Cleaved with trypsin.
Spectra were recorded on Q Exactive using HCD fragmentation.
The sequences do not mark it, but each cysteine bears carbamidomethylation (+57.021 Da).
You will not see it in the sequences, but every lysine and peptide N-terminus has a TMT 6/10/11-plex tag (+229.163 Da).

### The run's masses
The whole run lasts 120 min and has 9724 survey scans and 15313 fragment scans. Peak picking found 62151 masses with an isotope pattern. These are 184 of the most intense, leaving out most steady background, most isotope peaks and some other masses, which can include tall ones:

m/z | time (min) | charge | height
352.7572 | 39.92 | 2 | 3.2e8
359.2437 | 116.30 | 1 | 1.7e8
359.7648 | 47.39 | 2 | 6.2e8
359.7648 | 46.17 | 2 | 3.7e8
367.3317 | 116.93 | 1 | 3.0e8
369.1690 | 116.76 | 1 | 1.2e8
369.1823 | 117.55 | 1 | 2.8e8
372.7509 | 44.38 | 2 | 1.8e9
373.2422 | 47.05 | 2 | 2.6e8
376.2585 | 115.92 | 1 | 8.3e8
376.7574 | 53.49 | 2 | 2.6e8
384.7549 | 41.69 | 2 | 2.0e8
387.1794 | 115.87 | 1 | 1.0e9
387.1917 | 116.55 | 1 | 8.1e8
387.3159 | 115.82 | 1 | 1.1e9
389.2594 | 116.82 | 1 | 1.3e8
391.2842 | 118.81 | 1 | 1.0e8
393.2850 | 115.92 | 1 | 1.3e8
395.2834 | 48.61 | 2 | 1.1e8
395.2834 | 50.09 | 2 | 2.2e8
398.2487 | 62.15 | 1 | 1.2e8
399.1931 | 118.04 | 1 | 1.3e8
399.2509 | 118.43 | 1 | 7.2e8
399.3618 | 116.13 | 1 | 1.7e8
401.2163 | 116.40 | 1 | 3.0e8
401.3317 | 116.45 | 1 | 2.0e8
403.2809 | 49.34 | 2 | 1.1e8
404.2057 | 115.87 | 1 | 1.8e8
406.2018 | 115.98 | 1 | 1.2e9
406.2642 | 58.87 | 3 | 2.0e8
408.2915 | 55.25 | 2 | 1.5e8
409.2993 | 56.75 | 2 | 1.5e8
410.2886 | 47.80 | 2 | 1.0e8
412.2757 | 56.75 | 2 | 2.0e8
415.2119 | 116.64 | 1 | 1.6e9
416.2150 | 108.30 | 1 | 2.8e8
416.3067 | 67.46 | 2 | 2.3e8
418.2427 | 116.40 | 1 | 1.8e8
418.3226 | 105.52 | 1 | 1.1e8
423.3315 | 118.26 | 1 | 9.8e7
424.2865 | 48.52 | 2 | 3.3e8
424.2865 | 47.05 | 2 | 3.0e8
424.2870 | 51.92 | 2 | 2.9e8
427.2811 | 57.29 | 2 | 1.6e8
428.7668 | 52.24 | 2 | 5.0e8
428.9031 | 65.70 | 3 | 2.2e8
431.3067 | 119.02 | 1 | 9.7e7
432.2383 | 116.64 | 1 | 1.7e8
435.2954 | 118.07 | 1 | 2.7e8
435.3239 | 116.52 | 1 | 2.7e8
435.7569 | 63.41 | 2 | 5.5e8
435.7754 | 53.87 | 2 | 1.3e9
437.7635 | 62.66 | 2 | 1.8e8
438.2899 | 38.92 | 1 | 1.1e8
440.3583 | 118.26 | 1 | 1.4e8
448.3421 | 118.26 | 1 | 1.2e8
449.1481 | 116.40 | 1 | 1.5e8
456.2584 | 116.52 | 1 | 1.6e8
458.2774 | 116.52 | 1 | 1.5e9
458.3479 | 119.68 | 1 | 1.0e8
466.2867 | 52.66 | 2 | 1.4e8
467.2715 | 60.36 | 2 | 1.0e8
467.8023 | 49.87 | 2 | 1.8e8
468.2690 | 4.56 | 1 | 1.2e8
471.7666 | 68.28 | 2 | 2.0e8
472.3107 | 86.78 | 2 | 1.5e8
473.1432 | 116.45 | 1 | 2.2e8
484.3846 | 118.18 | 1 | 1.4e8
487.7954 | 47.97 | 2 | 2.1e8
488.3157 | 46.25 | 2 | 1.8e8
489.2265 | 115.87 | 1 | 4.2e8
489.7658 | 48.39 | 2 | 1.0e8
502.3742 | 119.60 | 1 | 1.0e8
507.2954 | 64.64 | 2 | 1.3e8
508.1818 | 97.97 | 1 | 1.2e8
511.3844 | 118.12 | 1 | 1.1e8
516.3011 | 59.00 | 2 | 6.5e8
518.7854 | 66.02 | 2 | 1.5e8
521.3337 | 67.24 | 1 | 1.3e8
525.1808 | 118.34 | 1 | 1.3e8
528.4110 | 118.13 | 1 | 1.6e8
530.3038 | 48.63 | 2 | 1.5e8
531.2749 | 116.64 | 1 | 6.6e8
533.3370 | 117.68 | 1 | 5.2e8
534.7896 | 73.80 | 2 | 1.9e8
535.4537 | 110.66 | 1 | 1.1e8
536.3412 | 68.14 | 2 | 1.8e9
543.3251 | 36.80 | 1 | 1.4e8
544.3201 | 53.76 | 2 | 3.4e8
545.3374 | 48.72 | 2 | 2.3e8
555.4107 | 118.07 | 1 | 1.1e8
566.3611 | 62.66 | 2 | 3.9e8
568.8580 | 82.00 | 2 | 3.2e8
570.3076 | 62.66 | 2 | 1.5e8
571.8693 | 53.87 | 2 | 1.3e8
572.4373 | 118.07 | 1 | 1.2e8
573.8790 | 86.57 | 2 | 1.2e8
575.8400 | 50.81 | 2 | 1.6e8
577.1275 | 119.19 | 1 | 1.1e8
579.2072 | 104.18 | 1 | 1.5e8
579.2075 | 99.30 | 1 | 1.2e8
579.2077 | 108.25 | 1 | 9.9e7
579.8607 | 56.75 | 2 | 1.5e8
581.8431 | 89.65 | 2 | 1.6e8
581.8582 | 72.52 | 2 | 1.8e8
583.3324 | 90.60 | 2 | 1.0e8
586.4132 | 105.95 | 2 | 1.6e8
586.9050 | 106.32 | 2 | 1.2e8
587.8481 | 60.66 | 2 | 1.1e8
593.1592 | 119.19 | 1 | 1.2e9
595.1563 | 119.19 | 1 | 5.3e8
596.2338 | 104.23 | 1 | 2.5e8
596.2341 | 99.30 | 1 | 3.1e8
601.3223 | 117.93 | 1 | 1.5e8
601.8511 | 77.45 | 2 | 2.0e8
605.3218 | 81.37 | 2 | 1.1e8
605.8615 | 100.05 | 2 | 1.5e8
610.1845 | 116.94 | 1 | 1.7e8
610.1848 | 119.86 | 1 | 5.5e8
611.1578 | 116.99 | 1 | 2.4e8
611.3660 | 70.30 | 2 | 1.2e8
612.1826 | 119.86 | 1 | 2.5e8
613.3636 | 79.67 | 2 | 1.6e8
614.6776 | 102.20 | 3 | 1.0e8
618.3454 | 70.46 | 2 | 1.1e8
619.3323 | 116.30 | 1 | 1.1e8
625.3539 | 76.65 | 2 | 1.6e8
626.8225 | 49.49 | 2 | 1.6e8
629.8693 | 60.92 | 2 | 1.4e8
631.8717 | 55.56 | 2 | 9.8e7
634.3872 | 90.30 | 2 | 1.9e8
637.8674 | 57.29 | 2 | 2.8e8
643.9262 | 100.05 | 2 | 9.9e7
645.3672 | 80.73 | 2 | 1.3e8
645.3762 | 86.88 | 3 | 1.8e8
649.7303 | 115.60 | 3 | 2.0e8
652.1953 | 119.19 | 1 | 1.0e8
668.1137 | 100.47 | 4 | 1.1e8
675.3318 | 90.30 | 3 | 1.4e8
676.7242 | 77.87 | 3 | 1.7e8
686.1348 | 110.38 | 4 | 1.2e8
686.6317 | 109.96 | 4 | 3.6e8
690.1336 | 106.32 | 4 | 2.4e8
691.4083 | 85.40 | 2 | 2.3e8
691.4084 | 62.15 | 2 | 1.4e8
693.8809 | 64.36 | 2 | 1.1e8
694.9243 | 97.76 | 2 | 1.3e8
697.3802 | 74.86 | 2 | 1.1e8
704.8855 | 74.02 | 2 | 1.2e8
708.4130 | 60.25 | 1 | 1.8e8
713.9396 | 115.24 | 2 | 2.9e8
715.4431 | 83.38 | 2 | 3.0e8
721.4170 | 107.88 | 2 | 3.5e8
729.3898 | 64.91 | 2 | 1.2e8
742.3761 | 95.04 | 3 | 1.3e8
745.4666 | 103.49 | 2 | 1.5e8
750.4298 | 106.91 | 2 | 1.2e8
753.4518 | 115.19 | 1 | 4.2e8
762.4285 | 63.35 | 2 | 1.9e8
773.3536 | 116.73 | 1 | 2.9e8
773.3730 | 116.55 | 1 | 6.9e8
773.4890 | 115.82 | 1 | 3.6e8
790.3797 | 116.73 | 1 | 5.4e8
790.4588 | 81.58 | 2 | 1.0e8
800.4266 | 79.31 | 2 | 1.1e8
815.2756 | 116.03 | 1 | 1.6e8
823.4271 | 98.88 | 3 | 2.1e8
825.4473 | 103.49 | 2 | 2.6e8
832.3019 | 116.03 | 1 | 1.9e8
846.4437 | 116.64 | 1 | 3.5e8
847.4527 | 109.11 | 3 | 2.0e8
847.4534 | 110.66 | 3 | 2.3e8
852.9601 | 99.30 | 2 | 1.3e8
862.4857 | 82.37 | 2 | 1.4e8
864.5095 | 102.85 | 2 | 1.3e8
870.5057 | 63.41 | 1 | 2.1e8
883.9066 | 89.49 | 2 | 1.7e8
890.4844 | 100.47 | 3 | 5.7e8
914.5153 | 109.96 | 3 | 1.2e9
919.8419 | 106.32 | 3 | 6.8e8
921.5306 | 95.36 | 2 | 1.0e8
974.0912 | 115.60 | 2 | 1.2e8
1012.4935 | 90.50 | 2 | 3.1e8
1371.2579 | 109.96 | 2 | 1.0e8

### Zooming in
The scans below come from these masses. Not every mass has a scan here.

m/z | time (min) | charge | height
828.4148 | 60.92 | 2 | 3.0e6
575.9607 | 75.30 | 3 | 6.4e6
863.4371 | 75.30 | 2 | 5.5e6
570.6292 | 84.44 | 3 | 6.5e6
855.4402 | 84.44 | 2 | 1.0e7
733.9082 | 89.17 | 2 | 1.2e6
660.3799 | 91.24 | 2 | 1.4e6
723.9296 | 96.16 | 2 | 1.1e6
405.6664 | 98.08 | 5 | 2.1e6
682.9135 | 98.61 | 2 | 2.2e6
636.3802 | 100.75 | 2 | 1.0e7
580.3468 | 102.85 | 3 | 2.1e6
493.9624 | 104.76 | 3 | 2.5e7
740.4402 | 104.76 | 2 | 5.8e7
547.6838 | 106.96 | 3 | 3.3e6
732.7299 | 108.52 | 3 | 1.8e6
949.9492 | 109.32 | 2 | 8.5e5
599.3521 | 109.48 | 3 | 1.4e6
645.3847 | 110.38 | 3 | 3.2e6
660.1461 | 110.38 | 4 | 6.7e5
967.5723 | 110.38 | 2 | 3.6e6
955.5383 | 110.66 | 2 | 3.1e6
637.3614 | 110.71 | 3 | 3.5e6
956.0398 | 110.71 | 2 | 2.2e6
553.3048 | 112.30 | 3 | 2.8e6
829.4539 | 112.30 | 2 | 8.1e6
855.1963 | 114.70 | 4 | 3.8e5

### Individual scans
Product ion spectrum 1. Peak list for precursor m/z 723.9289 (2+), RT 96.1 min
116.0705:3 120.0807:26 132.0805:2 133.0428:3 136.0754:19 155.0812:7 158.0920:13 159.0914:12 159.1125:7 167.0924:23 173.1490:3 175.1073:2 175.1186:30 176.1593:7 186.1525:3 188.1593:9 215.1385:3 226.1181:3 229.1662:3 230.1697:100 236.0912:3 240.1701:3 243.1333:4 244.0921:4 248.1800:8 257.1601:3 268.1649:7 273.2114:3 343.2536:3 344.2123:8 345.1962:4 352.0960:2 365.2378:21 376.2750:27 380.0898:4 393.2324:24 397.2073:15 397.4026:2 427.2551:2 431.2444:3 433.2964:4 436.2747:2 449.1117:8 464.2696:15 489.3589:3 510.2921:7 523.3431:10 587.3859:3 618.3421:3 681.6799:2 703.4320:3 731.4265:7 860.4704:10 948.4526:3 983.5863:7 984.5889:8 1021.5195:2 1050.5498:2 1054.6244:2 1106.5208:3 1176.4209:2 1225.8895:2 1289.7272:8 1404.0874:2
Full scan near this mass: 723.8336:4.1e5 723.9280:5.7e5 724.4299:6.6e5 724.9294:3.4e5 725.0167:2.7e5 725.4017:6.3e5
Annotation: y1 +R at 175.12, y5 at 587.39, y9 at 983.59, y10 +A at 1054.62, b1 +Y at 393.23, b2 +A at 464.27, b4 +PG at 618.34, b5 +I at 731.43, b6 +E at 860.47, y1-NH3 at 158.09, y2-NH3 at 257.16, a1 at 365.24, a2 at 436.27, a5 at 703.43, int(APG) at 226.12, int(PGI) at 268.16, int(PGIE) at 397.21, int(PGIEI) at 510.29, immonium Y at 136.08, whole tag at 230.17, y9 13C at 984.59
Best match: YAPGIEILSVR 99%

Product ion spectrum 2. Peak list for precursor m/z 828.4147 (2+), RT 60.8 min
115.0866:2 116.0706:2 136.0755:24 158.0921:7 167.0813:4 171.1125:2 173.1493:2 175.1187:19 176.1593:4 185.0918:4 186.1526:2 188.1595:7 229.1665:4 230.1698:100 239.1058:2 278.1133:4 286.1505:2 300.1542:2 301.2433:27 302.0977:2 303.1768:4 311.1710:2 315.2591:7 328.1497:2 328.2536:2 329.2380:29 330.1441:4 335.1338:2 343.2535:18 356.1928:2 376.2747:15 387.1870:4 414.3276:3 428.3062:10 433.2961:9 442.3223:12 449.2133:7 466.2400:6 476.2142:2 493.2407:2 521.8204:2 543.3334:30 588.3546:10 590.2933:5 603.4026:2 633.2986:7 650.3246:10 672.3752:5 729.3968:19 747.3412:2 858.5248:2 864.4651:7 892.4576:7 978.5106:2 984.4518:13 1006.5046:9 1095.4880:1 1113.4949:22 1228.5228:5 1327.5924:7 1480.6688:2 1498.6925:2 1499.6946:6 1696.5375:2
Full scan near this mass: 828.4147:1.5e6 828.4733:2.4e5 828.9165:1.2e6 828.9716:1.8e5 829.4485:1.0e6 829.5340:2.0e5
Annotation: y1 +R at 175.12, y3 +GA at 303.18, y4 +Y at 466.24, y6 +PS at 650.32, y9 +GYN at 984.45, y10 +E at 1113.49, y11 +D at 1228.52, y12 +V at 1327.59, b1 +V at 329.24, b2 +V at 428.31, b3 +D at 543.33, b4 +E at 672.38, b5 +G at 729.40, b6 +Y at 892.46, b7 +N at 1006.50, y1-NH3 at 158.09, y3-NH3 at 286.15, y4-NH3 at 449.21, y6-NH3 at 633.30, y7-NH3 at 747.34, y10-H2O at 1095.49, a1 at 301.24, a6 at 864.47, a7 at 978.51, int(PS-H2O) at 167.08, int(PS) at 185.09, int(YN) at 278.11, int(DEG) at 302.10, int(GYN) at 335.13, int(PSYGA) at 476.21, immonium Y at 136.08, whole tag at 230.17
Best match: VVDEGYNPSYGAR 99%

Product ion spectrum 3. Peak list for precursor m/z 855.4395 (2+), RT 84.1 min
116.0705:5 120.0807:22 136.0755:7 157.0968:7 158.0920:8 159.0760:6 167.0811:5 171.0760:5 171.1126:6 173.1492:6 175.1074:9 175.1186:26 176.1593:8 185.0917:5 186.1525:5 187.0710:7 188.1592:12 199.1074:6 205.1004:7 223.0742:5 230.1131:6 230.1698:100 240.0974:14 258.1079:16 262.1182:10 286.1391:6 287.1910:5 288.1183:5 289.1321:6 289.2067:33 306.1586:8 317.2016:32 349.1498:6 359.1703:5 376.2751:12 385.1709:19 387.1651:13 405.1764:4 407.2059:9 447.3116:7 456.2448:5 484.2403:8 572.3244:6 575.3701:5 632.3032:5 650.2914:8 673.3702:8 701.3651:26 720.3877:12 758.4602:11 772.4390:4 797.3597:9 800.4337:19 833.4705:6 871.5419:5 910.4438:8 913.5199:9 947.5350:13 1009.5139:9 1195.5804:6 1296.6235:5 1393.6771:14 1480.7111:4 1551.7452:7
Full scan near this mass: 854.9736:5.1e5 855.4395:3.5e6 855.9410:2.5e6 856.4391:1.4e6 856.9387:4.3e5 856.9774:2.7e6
Annotation: y1 +R at 175.12, y2 +M at 306.16, y3 +T at 407.21, y6 +GGE at 650.29, y7 +F at 797.36, y8 +I at 910.44, y9 +V at 1009.51, y11 +GE at 1195.58, y12 +T at 1296.62, y13 +P at 1393.68, b1 +S at 317.20, b4 +PTG at 572.32, b5 +E at 701.37, b6 +V at 800.43, b7 +I at 913.52, y1-NH3 at 158.09, y2-NH3 at 289.13, a1 at 289.21, a5 at 673.37, a6 at 772.44, int(FGG) at 262.12, int(GEV) at 286.14, int(TGE) at 288.12, int(PTGE) at 385.17, int(PTGEV) at 484.24, immonium F at 120.08, whole tag at 230.17
Best match: SPTGEVIFGGETMR 99%

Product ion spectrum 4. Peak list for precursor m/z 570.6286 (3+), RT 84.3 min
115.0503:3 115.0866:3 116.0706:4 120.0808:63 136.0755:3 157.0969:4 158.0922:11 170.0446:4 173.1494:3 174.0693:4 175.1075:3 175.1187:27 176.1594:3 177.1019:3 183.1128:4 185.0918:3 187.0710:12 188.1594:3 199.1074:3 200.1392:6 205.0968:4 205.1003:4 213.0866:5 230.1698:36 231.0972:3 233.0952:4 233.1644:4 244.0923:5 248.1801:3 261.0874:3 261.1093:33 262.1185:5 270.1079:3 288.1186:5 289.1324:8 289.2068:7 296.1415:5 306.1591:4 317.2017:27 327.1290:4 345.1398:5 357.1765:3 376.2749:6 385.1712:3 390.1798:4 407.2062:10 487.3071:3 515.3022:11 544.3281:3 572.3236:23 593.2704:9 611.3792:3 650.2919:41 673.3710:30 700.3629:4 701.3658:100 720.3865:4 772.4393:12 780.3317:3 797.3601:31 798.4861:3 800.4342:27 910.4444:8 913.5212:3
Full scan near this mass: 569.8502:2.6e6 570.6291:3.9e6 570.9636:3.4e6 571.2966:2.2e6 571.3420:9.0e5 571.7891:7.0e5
Same neutral mass as scan 3, at another charge and at about the same time. Recurring here: scan 3's b6, b7, y1, y2, y3, y6, y7 and y8.
Annotation: y1 +R at 175.12, y2 +M at 306.16, y3 +T at 407.21, y5 +GE at 593.27, y6 +G at 650.29, y7 +F at 797.36, y8 +I at 910.44, b1 +S at 317.20, b3 +PT at 515.30, b4 +G at 572.32, b5 +E at 701.37, b6 +V at 800.43, b7 +I at 913.52, y1-NH3 at 158.09, y2-NH3 at 289.13, y3-NH3 at 390.18, y7-NH3 at 780.33, a1 at 289.21, a3 at 487.31, a4 at 544.33, a5 at 673.37, a6 at 772.44, int(GG) at 115.05, int(FG-CO) at 177.10, int(GE) at 187.07, int(PT) at 199.11, int(FG) at 205.10, int(TM-CO) at 205.10, int(ET-H2O) at 213.09, int(ET) at 231.10, int(TM) at 233.10, int(GGE) at 244.09, int(FGG) at 262.12, int(TGE-H2O) at 270.11, int(TGE) at 288.12, int(GGET) at 345.14, int(PTGE) at 385.17, immonium F at 120.08, whole tag at 230.17
Best match: SPTGEVIFGGETMR 99%

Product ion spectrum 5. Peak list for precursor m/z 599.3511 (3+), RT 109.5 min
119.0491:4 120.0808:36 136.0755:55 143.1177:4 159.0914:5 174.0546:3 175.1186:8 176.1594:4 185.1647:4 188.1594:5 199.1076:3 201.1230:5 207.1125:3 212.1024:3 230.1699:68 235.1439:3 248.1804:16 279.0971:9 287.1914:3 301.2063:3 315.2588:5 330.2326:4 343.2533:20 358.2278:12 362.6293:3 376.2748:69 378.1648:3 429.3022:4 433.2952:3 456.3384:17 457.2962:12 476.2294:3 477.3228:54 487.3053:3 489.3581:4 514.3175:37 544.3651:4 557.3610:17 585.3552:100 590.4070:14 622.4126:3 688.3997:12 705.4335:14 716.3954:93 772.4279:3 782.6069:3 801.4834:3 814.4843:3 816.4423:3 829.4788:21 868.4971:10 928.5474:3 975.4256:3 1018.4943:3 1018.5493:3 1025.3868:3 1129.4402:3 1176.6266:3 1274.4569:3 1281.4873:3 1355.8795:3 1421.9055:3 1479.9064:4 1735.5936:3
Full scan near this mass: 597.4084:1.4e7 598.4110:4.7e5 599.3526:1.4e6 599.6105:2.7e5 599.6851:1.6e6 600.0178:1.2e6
Annotation: y1 +K at 376.27, y2 +T at 477.32, y3 +I at 590.41, y4 +D at 705.43, y5 +Y at 868.50, b1 +G at 287.19, b2 +A at 358.23, b3 +V at 457.30, b4 +G at 514.32, b5 +A at 585.36, b6 +M at 716.40, b7 +L at 829.48, b8 +V at 928.55, a2 at 330.23, a3 at 429.30, a5 at 557.36, a6 at 688.40, a7 at 801.48, int(YD) at 279.10, int(VYD) at 378.16, immonium Y at 136.08, whole tag at 230.17
Best match: GAVGAMLVYDITK 99%

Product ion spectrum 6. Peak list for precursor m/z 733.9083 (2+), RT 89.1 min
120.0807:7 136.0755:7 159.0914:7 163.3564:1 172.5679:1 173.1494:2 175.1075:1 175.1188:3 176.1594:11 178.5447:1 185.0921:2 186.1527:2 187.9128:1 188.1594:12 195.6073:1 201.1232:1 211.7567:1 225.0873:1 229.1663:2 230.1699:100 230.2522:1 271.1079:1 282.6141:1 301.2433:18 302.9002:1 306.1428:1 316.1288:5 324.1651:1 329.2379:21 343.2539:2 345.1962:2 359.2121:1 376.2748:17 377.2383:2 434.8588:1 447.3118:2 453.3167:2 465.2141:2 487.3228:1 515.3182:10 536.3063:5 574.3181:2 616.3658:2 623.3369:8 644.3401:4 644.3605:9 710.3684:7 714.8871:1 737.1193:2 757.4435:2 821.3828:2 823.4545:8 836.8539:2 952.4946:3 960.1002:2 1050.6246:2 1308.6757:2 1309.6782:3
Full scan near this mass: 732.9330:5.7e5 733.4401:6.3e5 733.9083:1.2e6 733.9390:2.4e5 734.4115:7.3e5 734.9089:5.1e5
Annotation: y1 +K at 376.27, y2 +C at 536.31, y3 +S at 623.34, y4 +S at 710.37, y5 +L at 823.45, y6 +E at 952.49, b1 +V at 329.24, b2 +W at 515.32, b3 +E at 644.36, b4 +L at 757.44, a1 at 301.24, a2 at 487.32, a3 at 616.37, immonium W at 159.09, whole tag at 230.17
Best match: VWELSSCK 99%

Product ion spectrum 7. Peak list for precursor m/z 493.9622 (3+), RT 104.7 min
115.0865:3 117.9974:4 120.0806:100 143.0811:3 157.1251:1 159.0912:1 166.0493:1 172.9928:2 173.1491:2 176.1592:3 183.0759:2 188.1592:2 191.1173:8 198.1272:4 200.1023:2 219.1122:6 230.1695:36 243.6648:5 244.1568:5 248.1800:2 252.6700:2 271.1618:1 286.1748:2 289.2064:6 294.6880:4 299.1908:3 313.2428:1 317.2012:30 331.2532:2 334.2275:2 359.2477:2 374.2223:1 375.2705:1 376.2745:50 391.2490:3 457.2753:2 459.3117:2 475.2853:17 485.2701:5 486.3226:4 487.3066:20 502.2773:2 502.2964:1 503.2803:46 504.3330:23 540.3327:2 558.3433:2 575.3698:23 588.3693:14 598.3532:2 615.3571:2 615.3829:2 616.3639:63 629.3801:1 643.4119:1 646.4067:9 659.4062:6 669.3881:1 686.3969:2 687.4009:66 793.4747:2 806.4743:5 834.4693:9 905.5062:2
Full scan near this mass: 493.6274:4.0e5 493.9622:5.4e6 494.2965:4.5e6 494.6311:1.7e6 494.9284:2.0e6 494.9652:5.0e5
Annotation: y1 +K at 376.27, y2 +Q at 504.33, y2^2 at 252.67, y3 +A at 575.37, y4 +A at 646.41, y5 +F at 793.47, b1 +S at 317.20, b2 +W at 503.28, b3 +L at 616.36, b4 +A at 687.40, b5 +F at 834.47, b6 +A at 905.51, y1-NH3 at 359.25, y2-H2O at 486.32, y2-NH3 at 487.31, y2-NH3^2 at 244.16, y3-NH3 at 558.34, y4-NH3 at 629.38, b2-H2O at 485.27, b3-H2O at 598.35, b4-H2O at 669.39, a1 at 289.21, a2 at 475.29, a3 at 588.37, a4 at 659.41, a5 at 806.47, int(AA-CO) at 115.09, int(AA) at 143.08, int(AF-CO) at 191.12, int(AQ) at 200.10, int(AF) at 219.11, immonium F at 120.08, immonium W at 159.09, whole tag at 230.17
Best match: SWLAFAAQK 99%

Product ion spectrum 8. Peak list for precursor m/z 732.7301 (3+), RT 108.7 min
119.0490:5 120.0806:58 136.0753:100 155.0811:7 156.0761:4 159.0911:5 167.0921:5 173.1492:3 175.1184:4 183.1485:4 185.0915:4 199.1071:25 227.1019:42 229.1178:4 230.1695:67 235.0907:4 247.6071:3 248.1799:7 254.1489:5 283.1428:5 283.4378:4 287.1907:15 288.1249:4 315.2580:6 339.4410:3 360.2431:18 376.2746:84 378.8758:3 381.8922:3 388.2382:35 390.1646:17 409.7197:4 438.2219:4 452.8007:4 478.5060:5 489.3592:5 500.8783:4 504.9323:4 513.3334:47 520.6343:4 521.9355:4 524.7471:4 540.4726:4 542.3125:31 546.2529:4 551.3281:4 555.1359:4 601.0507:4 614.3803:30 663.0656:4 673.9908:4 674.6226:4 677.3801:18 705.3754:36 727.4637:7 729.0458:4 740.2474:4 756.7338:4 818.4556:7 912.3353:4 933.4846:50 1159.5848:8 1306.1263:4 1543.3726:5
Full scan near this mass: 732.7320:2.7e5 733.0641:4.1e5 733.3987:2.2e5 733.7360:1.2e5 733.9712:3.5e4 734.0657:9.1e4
Annotation: y1 +K at 376.27, y2 +H at 513.33, y3 +T at 614.38, y4 +L at 727.46, b1 +G at 287.19, b2 +T at 388.24, b4 +PG at 542.31, b5 +Y at 705.38, b6 +L at 818.46, b7 +D at 933.48, b9 +PE at 1159.58, a2 at 360.24, a5 at 677.38, int(PG) at 155.08, int(TP) at 199.11, int(PE) at 227.10, int(LD) at 229.12, int(PEY) at 390.16, int(PGYLD) at 546.25, immonium F at 120.08, immonium Y at 136.08, whole tag at 230.17
Best match: GTPGYLDPEYFLTHK 99%

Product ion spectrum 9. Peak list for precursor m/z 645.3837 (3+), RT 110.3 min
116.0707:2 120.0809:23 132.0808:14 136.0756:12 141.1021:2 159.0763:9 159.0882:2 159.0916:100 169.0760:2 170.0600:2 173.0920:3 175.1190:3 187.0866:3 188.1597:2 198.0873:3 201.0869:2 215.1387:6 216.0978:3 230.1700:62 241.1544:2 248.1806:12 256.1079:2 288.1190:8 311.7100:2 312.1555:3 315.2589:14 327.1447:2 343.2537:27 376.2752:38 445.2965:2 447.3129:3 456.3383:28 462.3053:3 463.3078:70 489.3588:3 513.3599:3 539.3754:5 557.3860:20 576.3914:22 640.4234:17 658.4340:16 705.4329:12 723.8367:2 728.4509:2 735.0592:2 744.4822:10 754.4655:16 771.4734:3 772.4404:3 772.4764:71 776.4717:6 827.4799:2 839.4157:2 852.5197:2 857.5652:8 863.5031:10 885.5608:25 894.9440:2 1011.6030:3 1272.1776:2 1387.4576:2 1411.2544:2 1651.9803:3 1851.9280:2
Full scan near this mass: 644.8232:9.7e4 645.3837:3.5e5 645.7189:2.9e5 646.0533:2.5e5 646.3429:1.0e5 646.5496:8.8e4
Annotation: y1 +K at 376.28, y2 +S at 463.31, y3 +L at 576.39, y4 +E at 705.43, y5 +A at 776.47, y6 +S at 863.50, b1 +I at 343.25, b2 +L at 456.34, b3 +T at 557.39, b4 +T at 658.43, b5 +N at 772.48, b6 +L at 885.56, y2-H2O at 445.30, b3-H2O at 539.38, b4-H2O at 640.42, b5-H2O at 754.47, a1 at 315.26, a5 at 744.48, a6 at 857.57, int(SA) at 159.08, int(AE-CO) at 173.09, int(TN-H2O) at 198.09, int(AE) at 201.09, int(LT) at 215.14, int(TN) at 216.10, int(SAE) at 288.12, immonium W at 159.09, whole tag at 230.17
Best match: ILTTNLWSAELSK 50%; alternatively IITTNLWSAELSK 50%
These differ only by I and L, which have the same mass.

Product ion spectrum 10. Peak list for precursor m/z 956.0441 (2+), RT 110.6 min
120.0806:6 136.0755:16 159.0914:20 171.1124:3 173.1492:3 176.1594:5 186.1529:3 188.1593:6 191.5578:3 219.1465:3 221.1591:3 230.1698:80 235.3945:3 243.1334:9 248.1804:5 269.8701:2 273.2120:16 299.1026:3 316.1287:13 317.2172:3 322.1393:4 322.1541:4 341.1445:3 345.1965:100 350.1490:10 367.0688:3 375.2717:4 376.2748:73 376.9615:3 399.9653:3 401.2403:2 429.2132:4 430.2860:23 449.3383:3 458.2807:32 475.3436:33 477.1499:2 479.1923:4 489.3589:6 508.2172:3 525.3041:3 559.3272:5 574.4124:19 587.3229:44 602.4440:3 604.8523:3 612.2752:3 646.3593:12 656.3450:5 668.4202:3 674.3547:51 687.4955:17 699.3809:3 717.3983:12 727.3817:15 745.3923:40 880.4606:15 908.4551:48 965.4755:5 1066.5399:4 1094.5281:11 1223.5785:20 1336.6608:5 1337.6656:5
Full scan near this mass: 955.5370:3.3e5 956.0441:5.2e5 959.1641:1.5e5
Annotation: y1 +K at 376.27, y2 +V at 475.34, y3 +V at 574.41, y4 +L at 687.50, b1 +D at 345.20, b2 +I at 458.28, b3 +E at 587.32, b4 +S at 674.35, b5 +A at 745.39, b6 +Y at 908.46, b7 +W at 1094.53, b8 +E at 1223.58, b9 +L at 1336.66, b4-H2O at 656.35, b5-H2O at 727.38, a2 at 430.29, a3 at 559.33, a4 at 646.36, a5 at 717.40, a6 at 880.46, a7 at 1066.54, int(IE) at 243.13, int(WE) at 316.13, int(SAY) at 322.14, int(YW-CO) at 322.15, int(YW) at 350.15, int(WEL) at 429.21, int(YWE) at 479.19, int(SAYW) at 508.22, immonium Y at 136.08, immonium W at 159.09, whole tag at 230.17, b9 13C at 1337.67
Best match: DIESAYWELVVK picked at isotope +1 99%

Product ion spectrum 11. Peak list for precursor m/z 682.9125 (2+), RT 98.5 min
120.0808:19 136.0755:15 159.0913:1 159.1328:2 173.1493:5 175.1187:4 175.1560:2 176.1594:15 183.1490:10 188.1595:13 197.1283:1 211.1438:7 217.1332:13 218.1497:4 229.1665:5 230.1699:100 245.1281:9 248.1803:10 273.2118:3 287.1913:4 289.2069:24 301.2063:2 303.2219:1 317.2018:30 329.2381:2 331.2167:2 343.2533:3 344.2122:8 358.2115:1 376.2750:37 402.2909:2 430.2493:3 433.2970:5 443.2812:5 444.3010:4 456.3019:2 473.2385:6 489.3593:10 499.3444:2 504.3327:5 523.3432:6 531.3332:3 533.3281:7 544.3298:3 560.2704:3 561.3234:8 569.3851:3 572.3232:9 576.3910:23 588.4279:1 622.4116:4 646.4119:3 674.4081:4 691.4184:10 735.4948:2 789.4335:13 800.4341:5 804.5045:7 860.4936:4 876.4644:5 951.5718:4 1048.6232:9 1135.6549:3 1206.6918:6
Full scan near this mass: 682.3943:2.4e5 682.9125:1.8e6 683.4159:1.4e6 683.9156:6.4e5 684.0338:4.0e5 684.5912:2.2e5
Annotation: y1 +K at 376.28, y2 +L at 489.36, y3 +S at 576.39, y4 +D at 691.42, y5 +L at 804.50, y6 +F at 951.57, y7 +P at 1048.62, b1 +S at 317.20, b3 +PF at 561.32, b4 +L at 674.41, b5 +D at 789.43, b6 +S at 876.46, a1 at 289.21, a3 at 533.33, a4 at 646.41, int(PFL) at 358.21, int(PFLD) at 473.24, int(PFLDS) at 560.27, immonium F at 120.08, whole tag at 230.17
Best match: SPFLDSLK 99%

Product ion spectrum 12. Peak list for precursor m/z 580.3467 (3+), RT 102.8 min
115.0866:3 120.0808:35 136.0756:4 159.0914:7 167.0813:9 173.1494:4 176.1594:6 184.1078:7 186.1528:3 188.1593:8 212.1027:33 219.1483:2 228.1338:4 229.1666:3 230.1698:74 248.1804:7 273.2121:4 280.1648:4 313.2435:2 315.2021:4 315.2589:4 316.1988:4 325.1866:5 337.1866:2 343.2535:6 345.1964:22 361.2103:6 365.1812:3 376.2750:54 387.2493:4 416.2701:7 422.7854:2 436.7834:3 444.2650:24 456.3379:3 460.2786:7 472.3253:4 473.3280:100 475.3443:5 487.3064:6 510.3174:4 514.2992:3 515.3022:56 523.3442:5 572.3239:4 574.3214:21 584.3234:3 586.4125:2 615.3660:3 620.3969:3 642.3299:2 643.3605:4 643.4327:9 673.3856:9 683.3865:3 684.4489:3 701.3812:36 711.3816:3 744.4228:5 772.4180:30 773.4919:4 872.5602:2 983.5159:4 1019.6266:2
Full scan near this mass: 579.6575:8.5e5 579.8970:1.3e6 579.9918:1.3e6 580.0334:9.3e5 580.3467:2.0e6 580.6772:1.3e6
Annotation: y1 +K at 376.28, y2 +P at 473.33, y3 +L at 586.41, y4 +G at 643.43, b1 +D at 345.20, b2 +V at 444.27, b3 +A at 515.30, b4 +W at 701.38, b5 +A at 772.42, b7 +PN at 983.52, a2 at 416.27, a3 at 487.31, a4 at 673.39, a5 at 744.42, int(PN-CO) at 184.11, int(PN) at 212.10, int(NL) at 228.13, int(PNL) at 325.19, immonium W at 159.09, whole tag at 230.17
Best match: DVAWAPNLGLPK 99%

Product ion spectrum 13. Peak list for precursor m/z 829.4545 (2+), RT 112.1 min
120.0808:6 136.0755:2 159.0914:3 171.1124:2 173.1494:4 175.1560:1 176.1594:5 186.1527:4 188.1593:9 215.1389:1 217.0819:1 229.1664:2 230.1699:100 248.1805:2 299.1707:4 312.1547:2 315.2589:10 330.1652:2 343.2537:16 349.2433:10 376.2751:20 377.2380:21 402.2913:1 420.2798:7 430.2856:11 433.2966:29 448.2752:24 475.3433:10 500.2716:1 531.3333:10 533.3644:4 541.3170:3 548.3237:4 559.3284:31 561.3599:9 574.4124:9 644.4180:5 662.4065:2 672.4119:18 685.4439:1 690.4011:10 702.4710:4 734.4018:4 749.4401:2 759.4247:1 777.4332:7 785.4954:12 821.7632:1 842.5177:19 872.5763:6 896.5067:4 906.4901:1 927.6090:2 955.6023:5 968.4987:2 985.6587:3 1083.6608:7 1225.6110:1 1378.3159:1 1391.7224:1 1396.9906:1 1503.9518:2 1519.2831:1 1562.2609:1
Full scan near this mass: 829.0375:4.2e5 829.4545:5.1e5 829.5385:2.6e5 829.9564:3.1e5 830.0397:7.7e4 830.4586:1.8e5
Annotation: y1 +K at 376.28, y2 +G at 433.30, y3 +D at 548.32, y4 +W at 734.40, y6 +SF at 968.50, b1 +F at 377.24, b2 +A at 448.28, b3 +L at 561.36, b4 +E at 690.40, b5 +S at 777.43, b8 +FWD at 1225.61, b5-H2O at 759.42, b6-H2O at 906.49, a1 at 349.24, a2 at 420.28, a3 at 533.36, a4 at 662.41, a5 at 749.44, int(LES-H2O) at 312.15, int(LES) at 330.17, immonium F at 120.08, immonium W at 159.09, whole tag at 230.17
Best match: FALESFWDGK 99%

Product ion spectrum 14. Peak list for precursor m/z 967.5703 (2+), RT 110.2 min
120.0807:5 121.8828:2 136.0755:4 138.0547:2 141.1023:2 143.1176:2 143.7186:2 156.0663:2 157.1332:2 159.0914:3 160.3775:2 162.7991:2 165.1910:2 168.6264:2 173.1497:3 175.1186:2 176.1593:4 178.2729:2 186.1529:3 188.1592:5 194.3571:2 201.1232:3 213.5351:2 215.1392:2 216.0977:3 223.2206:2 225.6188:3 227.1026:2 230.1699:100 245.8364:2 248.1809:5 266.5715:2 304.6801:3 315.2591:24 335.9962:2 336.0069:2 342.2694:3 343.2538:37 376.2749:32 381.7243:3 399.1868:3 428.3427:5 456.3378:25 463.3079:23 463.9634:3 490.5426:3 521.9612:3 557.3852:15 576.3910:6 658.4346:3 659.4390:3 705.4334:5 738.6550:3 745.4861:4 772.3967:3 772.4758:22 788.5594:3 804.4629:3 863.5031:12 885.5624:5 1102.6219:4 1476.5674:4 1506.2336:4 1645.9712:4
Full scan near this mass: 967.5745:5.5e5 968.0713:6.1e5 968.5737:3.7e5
Annotation: y1 +K at 376.27, y2 +S at 463.31, y3 +L at 576.39, y4 +E at 705.43, y6 +SA at 863.50, b1 +I at 343.25, b2 +L at 456.34, b3 +T at 557.39, b4 +T at 658.43, b5 +N at 772.48, b6 +L at 885.56, a1 at 315.26, a2 at 428.34, int(LS) at 201.12, int(LT) at 215.14, int(TN) at 216.10, immonium W at 159.09, whole tag at 230.17
Best match: ILTTNLWSAELSK 50%; alternatively IITTNLWSAELSK 50%
These differ only by I and L, which have the same mass.

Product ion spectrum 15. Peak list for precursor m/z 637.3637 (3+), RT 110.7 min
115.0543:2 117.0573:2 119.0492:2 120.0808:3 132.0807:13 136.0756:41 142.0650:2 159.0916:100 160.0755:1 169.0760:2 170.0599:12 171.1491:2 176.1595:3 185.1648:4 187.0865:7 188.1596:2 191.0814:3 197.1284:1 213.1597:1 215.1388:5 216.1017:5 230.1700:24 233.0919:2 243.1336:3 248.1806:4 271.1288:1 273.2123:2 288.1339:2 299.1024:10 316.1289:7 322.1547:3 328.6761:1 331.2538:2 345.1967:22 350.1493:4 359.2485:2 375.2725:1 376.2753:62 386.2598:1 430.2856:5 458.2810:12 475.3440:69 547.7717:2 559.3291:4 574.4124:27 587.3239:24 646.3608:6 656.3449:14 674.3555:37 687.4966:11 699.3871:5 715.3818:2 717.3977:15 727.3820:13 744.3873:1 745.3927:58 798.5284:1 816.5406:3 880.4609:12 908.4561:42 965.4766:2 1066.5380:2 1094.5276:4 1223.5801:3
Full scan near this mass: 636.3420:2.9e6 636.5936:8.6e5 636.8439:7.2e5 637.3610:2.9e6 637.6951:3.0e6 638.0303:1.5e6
Annotation: y1 +K at 376.28, y2 +V at 475.34, y3 +V at 574.41, y4 +L at 687.50, y5 +E at 816.54, b1 +D at 345.20, b2 +I at 458.28, b3 +E at 587.32, b4 +S at 674.36, b5 +A at 745.39, b6 +Y at 908.46, b7 +W at 1094.53, b8 +E at 1223.58, y1-NH3 at 359.25, y5-H2O at 798.53, b4-H2O at 656.34, b5-H2O at 727.38, a2 at 430.29, a3 at 559.33, a4 at 646.36, a5 at 717.40, a6 at 880.46, a7 at 1066.54, int(LV-CO) at 185.16, int(LV) at 213.16, int(IE-CO) at 215.14, int(IE) at 243.13, int(WE-CO) at 288.13, int(WE) at 316.13, int(YW-CO) at 322.15, int(YW) at 350.15, immonium Y at 136.08, immonium W at 159.09, whole tag at 230.17
Best match: DIESAYWELVVK 99%

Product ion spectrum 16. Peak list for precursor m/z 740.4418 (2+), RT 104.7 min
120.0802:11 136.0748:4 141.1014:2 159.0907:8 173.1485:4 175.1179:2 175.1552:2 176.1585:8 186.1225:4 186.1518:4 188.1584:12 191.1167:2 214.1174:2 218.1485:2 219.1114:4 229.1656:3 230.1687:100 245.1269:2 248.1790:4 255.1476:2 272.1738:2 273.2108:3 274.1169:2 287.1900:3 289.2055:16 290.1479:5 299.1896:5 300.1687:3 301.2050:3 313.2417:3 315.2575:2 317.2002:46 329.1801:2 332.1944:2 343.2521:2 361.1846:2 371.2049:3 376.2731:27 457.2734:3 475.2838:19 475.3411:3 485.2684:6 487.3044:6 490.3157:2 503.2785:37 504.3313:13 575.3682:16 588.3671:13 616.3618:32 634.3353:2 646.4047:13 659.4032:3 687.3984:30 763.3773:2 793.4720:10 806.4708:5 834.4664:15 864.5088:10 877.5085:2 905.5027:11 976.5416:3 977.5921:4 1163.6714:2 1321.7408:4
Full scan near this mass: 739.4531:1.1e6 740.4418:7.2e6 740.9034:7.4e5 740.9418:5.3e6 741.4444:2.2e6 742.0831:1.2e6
The same neutral mass as scan 7, at another charge and at about the same time. The peaks in common include scan 7's b4, b5, b6, y1, y2, y3, y4 and y5.
Annotation: y1 +K at 376.27, y2 +Q at 504.33, y3 +A at 575.37, y4 +A at 646.40, y5 +F at 793.47, y6 +A at 864.51, y7 +L at 977.59, y8 +W at 1163.67, b1 +S at 317.20, b2 +W at 503.28, b3 +L at 616.36, b4 +A at 687.40, b5 +F at 834.47, b6 +A at 905.50, b7 +A at 976.54, y2-NH3 at 487.30, b2-H2O at 485.27, a1 at 289.21, a2 at 475.28, a3 at 588.37, a4 at 659.40, a5 at 806.47, a6 at 877.51, int(AF-CO) at 191.12, int(AF) at 219.11, int(WL-CO) at 272.17, int(AFA) at 290.15, int(WL) at 300.17, int(LAF) at 332.19, int(AFAA) at 361.18, int(WLA) at 371.20, immonium F at 120.08, immonium W at 159.09, whole tag at 230.17
Best match: SWLAFAAQK 99%

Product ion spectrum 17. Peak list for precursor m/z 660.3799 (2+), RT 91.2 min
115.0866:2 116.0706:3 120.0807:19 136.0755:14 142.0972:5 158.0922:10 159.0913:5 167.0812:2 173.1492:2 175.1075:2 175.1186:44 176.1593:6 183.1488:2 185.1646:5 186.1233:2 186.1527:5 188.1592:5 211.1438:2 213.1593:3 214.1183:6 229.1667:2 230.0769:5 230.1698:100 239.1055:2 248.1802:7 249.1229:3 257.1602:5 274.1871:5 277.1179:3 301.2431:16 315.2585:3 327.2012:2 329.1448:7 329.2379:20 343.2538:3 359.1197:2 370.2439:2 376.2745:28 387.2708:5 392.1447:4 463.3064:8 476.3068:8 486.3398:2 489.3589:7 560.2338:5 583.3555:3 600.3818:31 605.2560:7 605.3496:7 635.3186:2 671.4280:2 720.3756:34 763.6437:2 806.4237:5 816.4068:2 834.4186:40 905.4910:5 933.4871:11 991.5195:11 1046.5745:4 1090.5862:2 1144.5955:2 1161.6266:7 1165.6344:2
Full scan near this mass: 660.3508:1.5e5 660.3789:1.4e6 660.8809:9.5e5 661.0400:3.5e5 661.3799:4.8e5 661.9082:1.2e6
Annotation: y1 +R at 175.12, y2 +V at 274.19, y3 +L at 387.27, y4 +V at 486.34, y5 +N at 600.38, y8 +FED at 991.52, b1 +V at 329.24, b2 +F at 476.31, b3 +E at 605.35, b4 +D at 720.38, b5 +N at 834.42, b6 +V at 933.49, b7 +L at 1046.57, y1-NH3 at 158.09, y2-NH3 at 257.16, y3-NH3 at 370.24, y5-NH3 at 583.36, b5-H2O at 816.41, a1 at 301.24, a5 at 806.42, a6 at 905.49, int(VL-CO) at 185.16, int(NV-CO) at 186.12, int(VL) at 213.16, int(NV) at 214.12, int(DN) at 230.08, int(FE-CO) at 249.12, int(FE) at 277.12, int(NVL) at 327.20, int(DNV) at 329.14, int(EDN) at 359.12, int(FED) at 392.14, immonium F at 120.08, whole tag at 230.17
Best match: VFEDNVLVR 99%

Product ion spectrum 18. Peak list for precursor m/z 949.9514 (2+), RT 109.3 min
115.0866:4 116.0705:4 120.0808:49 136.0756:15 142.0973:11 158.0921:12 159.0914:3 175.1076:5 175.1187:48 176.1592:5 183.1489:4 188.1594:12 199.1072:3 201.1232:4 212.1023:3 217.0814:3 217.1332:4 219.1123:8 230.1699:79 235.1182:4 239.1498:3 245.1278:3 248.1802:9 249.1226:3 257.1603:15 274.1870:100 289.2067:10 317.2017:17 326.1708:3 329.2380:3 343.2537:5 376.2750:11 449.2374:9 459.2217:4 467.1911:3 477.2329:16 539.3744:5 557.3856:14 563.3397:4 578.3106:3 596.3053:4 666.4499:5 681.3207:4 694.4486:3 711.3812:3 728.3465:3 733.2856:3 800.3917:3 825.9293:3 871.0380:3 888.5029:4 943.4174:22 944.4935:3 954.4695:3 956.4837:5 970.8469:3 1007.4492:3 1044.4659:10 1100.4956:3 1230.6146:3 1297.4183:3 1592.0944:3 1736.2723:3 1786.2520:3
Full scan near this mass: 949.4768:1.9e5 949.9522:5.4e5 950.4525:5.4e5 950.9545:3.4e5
Annotation: y1 +R at 175.12, y2 +V at 274.19, y8 at 956.48, b1 +S at 317.20, b2 +C at 477.23, b4 +FG at 681.32, b6 +FD at 943.42, b7 +T at 1044.47, y1-NH3 at 158.09, y2-NH3 at 257.16, b2-H2O at 459.22, a1 at 289.21, a2 at 449.24, a3 at 596.31, int(DT) at 217.08, int(FA) at 219.11, int(TF) at 249.12, int(FGFD) at 467.19, immonium F at 120.08, whole tag at 230.17
Best match: SCFGFDTFFATDVR 99%

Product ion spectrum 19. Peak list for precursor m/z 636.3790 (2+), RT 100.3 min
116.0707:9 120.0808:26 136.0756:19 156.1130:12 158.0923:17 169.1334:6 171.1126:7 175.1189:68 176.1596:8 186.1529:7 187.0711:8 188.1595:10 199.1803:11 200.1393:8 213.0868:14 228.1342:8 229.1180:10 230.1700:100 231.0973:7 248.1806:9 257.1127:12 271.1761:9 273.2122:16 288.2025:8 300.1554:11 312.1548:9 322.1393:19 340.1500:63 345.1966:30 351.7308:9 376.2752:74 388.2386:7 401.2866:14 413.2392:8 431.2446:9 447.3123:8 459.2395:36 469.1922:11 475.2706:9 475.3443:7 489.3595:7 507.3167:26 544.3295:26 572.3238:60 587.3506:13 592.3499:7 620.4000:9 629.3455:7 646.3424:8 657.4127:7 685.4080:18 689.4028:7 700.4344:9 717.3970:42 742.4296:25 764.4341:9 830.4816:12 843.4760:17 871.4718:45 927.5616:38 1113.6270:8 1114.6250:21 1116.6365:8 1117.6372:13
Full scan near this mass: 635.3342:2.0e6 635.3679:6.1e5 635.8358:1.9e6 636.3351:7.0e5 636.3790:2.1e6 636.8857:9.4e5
Annotation: y1 +R at 175.12, y2 +I at 288.20, y3 +I at 401.29, y5 +GE at 587.35, y6 +I at 700.43, y8 +NL at 927.56, b1 +D at 345.20, b2 +N at 459.24, b3 +L at 572.32, b4 +I at 685.41, b5 +G at 742.43, b6 +E at 871.47, y1-NH3 at 158.09, y2-NH3 at 271.18, a2 at 431.24, a3 at 544.33, a4 at 657.41, a6 at 843.48, int(IGE) at 300.16, int(LIGE) at 413.24, whole tag at 230.17
Best match: DNLIGEIIR 99%

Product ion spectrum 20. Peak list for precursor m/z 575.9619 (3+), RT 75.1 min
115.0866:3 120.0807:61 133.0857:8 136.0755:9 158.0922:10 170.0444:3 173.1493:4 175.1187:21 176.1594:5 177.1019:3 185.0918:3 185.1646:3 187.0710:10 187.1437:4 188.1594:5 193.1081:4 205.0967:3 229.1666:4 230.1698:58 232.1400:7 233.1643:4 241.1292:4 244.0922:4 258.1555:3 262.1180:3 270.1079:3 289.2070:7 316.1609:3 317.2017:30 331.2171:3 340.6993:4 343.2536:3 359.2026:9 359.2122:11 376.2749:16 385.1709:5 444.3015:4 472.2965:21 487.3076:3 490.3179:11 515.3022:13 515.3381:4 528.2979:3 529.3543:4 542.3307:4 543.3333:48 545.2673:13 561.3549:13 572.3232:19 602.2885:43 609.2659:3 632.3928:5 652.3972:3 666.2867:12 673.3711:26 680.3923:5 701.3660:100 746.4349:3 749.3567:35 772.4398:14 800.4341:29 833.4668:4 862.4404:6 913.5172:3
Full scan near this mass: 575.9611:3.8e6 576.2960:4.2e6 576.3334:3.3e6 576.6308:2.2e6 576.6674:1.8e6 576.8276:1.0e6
Against scan 3, the neutral mass is about 16.00 Da heavier. Shared peaks include scan 3's b1, b4, b5, b6, b7 and y1. Moved by the same mass: that scan's y6 to 666.29.
Annotation: y1 +R at 175.12, y5 at 609.27, y6 +G at 666.29, b1 +S at 317.20, b3 +PT at 515.30, b4 +G at 572.32, b5 +E at 701.37, b6 +V at 800.43, b7 +I at 913.52, y1-NH3 at 158.09, y2-CH4SO at 258.16, y3-CH4SO at 359.20, y5-CH4SO at 545.27, y6-CH4SO at 602.29, y7-CH4SO at 749.36, y8-CH4SO at 862.44, a1 at 289.21, a3 at 487.31, a5 at 673.37, a6 at 772.44, int(GGE) at 244.09, int(FGG) at 262.12, int(PTGE) at 385.17, immonium F at 120.08, whole tag at 230.17
Best match: SPTGEVIFGGETM[Oxidation]R 99%

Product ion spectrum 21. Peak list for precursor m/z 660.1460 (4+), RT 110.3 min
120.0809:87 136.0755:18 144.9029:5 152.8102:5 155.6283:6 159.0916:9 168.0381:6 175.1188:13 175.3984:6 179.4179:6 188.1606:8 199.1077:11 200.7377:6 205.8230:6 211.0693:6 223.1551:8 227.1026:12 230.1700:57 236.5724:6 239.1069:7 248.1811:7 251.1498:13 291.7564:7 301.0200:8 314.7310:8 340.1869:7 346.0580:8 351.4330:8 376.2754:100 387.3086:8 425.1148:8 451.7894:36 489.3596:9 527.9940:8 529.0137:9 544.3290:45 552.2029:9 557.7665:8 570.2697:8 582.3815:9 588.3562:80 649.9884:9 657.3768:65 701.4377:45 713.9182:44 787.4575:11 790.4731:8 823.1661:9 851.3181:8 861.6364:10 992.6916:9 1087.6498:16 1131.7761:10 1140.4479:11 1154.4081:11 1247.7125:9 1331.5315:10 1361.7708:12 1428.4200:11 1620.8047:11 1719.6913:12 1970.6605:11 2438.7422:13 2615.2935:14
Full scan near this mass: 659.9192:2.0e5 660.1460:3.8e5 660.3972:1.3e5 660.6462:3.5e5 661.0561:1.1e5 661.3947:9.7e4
Annotation: y1 +K at 376.28, y3 +PD at 588.36, y4 +I at 701.44, b4^2 at 451.79, b6 +GQ at 1087.65, b6^2 at 544.33, b8^2 +PE at 657.38, b9^2 +L at 713.92, b10^2 +F at 787.46, int(PE-CO) at 199.11, int(IH-CO) at 223.16, int(PE) at 227.10, int(IH) at 251.15, int(PEL) at 340.19, immonium F at 120.08, whole tag at 230.17
Best match: SKLDGQPELFIHIIPDK 99%

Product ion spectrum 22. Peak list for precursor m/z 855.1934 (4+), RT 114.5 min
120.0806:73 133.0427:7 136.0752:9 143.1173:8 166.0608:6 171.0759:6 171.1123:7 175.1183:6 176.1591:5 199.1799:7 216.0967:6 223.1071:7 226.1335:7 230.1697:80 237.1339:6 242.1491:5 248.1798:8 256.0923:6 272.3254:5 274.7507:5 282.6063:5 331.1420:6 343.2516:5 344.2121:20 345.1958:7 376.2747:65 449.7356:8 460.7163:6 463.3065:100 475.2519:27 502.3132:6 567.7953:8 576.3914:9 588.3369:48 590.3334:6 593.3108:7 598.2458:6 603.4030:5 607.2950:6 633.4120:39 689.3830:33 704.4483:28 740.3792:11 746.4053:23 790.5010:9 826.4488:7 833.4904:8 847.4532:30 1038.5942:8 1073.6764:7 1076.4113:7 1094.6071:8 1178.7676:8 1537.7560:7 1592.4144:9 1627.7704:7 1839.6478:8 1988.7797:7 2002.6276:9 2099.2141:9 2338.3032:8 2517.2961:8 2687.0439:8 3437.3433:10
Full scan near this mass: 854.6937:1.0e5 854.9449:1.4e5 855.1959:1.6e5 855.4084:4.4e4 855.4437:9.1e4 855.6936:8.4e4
Annotation: y1 +K at 376.27, y2 +S at 463.31, y3 +I at 576.39, y4 +G at 633.41, y5 +A at 704.45, y6 +E at 833.49, y9 +GGF at 1094.61, b1 +N at 344.21, b2 +M at 475.25, b3 +I at 588.34, b4 +T at 689.38, b5 +G at 746.41, b6 +T at 847.45, int(AV-CO) at 143.12, int(AV) at 171.11, int(SQ) at 216.10, int(AGI) at 242.15, int(CAV) at 331.14, immonium F at 120.08, immonium C(cam) at 133.04, whole tag at 230.17
Best match: NMITGTSQADCAVLIIDSTTGGFEAGISK picked at isotope +2 85%

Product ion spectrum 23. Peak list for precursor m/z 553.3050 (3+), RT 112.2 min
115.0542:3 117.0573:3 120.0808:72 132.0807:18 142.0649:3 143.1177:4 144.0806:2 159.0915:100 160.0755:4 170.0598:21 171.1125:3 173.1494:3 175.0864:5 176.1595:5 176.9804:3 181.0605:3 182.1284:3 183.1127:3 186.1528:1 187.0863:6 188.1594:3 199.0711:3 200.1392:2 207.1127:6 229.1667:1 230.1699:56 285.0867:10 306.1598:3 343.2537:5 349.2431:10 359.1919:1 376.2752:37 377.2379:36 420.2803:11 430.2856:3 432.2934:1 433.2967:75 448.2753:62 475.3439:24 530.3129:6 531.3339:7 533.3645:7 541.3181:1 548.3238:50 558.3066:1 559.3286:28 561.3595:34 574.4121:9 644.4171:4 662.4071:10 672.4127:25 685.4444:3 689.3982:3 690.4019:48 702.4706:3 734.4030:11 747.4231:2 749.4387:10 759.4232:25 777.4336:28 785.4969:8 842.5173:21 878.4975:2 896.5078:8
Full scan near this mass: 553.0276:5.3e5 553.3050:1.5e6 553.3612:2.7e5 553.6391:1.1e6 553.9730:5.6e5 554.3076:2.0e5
Same neutral mass as scan 13, in a different charge state and at about the same time. Recurring here: that scan's b2, b3, b4, b5, y1, y2, y3 and y4.
Annotation: y1 +K at 376.28, y2 +G at 433.30, y3 +D at 548.32, y4 +W at 734.40, b1 +F at 377.24, b2 +A at 448.28, b3 +L at 561.36, b4 +E at 690.40, b5 +S at 777.43, y3-H2O at 530.31, y4-NH3^2 at 359.19, b5-H2O at 759.42, a1 at 349.24, a2 at 420.28, a3 at 533.36, a4 at 662.41, a5 at 749.44, immonium F at 120.08, immonium W at 159.09, whole tag at 230.17
Best match: FALESFWDGK 99%

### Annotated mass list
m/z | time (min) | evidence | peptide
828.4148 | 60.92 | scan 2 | VVDEGYNPSYGAR
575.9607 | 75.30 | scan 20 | SPTGEVIFGGETM[Oxidation]R
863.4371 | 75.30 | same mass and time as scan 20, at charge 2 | SPTGEVIFGGETM[Oxidation]R
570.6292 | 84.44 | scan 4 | SPTGEVIFGGETMR
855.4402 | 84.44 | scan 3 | SPTGEVIFGGETMR
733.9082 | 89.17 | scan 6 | VWELSSCK
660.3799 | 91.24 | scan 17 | VFEDNVLVR
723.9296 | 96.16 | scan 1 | YAPGIEILSVR
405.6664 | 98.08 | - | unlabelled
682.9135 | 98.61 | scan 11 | SPFLDSLK
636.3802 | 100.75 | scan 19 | DNLIGEIIR
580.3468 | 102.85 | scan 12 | DVAWAPNLGLPK
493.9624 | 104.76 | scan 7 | SWLAFAAQK
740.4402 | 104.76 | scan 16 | SWLAFAAQK
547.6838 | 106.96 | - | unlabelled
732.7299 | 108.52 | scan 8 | GTPGYLDPEYFLTHK
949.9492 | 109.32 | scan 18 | SCFGFDTFFATDVR
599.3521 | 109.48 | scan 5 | GAVGAMLVYDITK
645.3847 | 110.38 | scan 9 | ILTTNLWSAELSK (I or L uncertain)
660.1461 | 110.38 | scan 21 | SKLDGQPELFIHIIPDK
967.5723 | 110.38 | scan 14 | ILTTNLWSAELSK (I or L uncertain)
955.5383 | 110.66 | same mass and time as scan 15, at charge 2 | DIESAYWELVVK
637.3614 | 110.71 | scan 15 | DIESAYWELVVK
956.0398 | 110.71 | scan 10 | DIESAYWELVVK picked at isotope +1
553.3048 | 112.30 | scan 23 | FALESFWDGK
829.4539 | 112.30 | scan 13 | FALESFWDGK
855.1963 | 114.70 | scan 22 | NMITGTSQADCAVLIIDSTTGGFEAGISK picked at isotope +2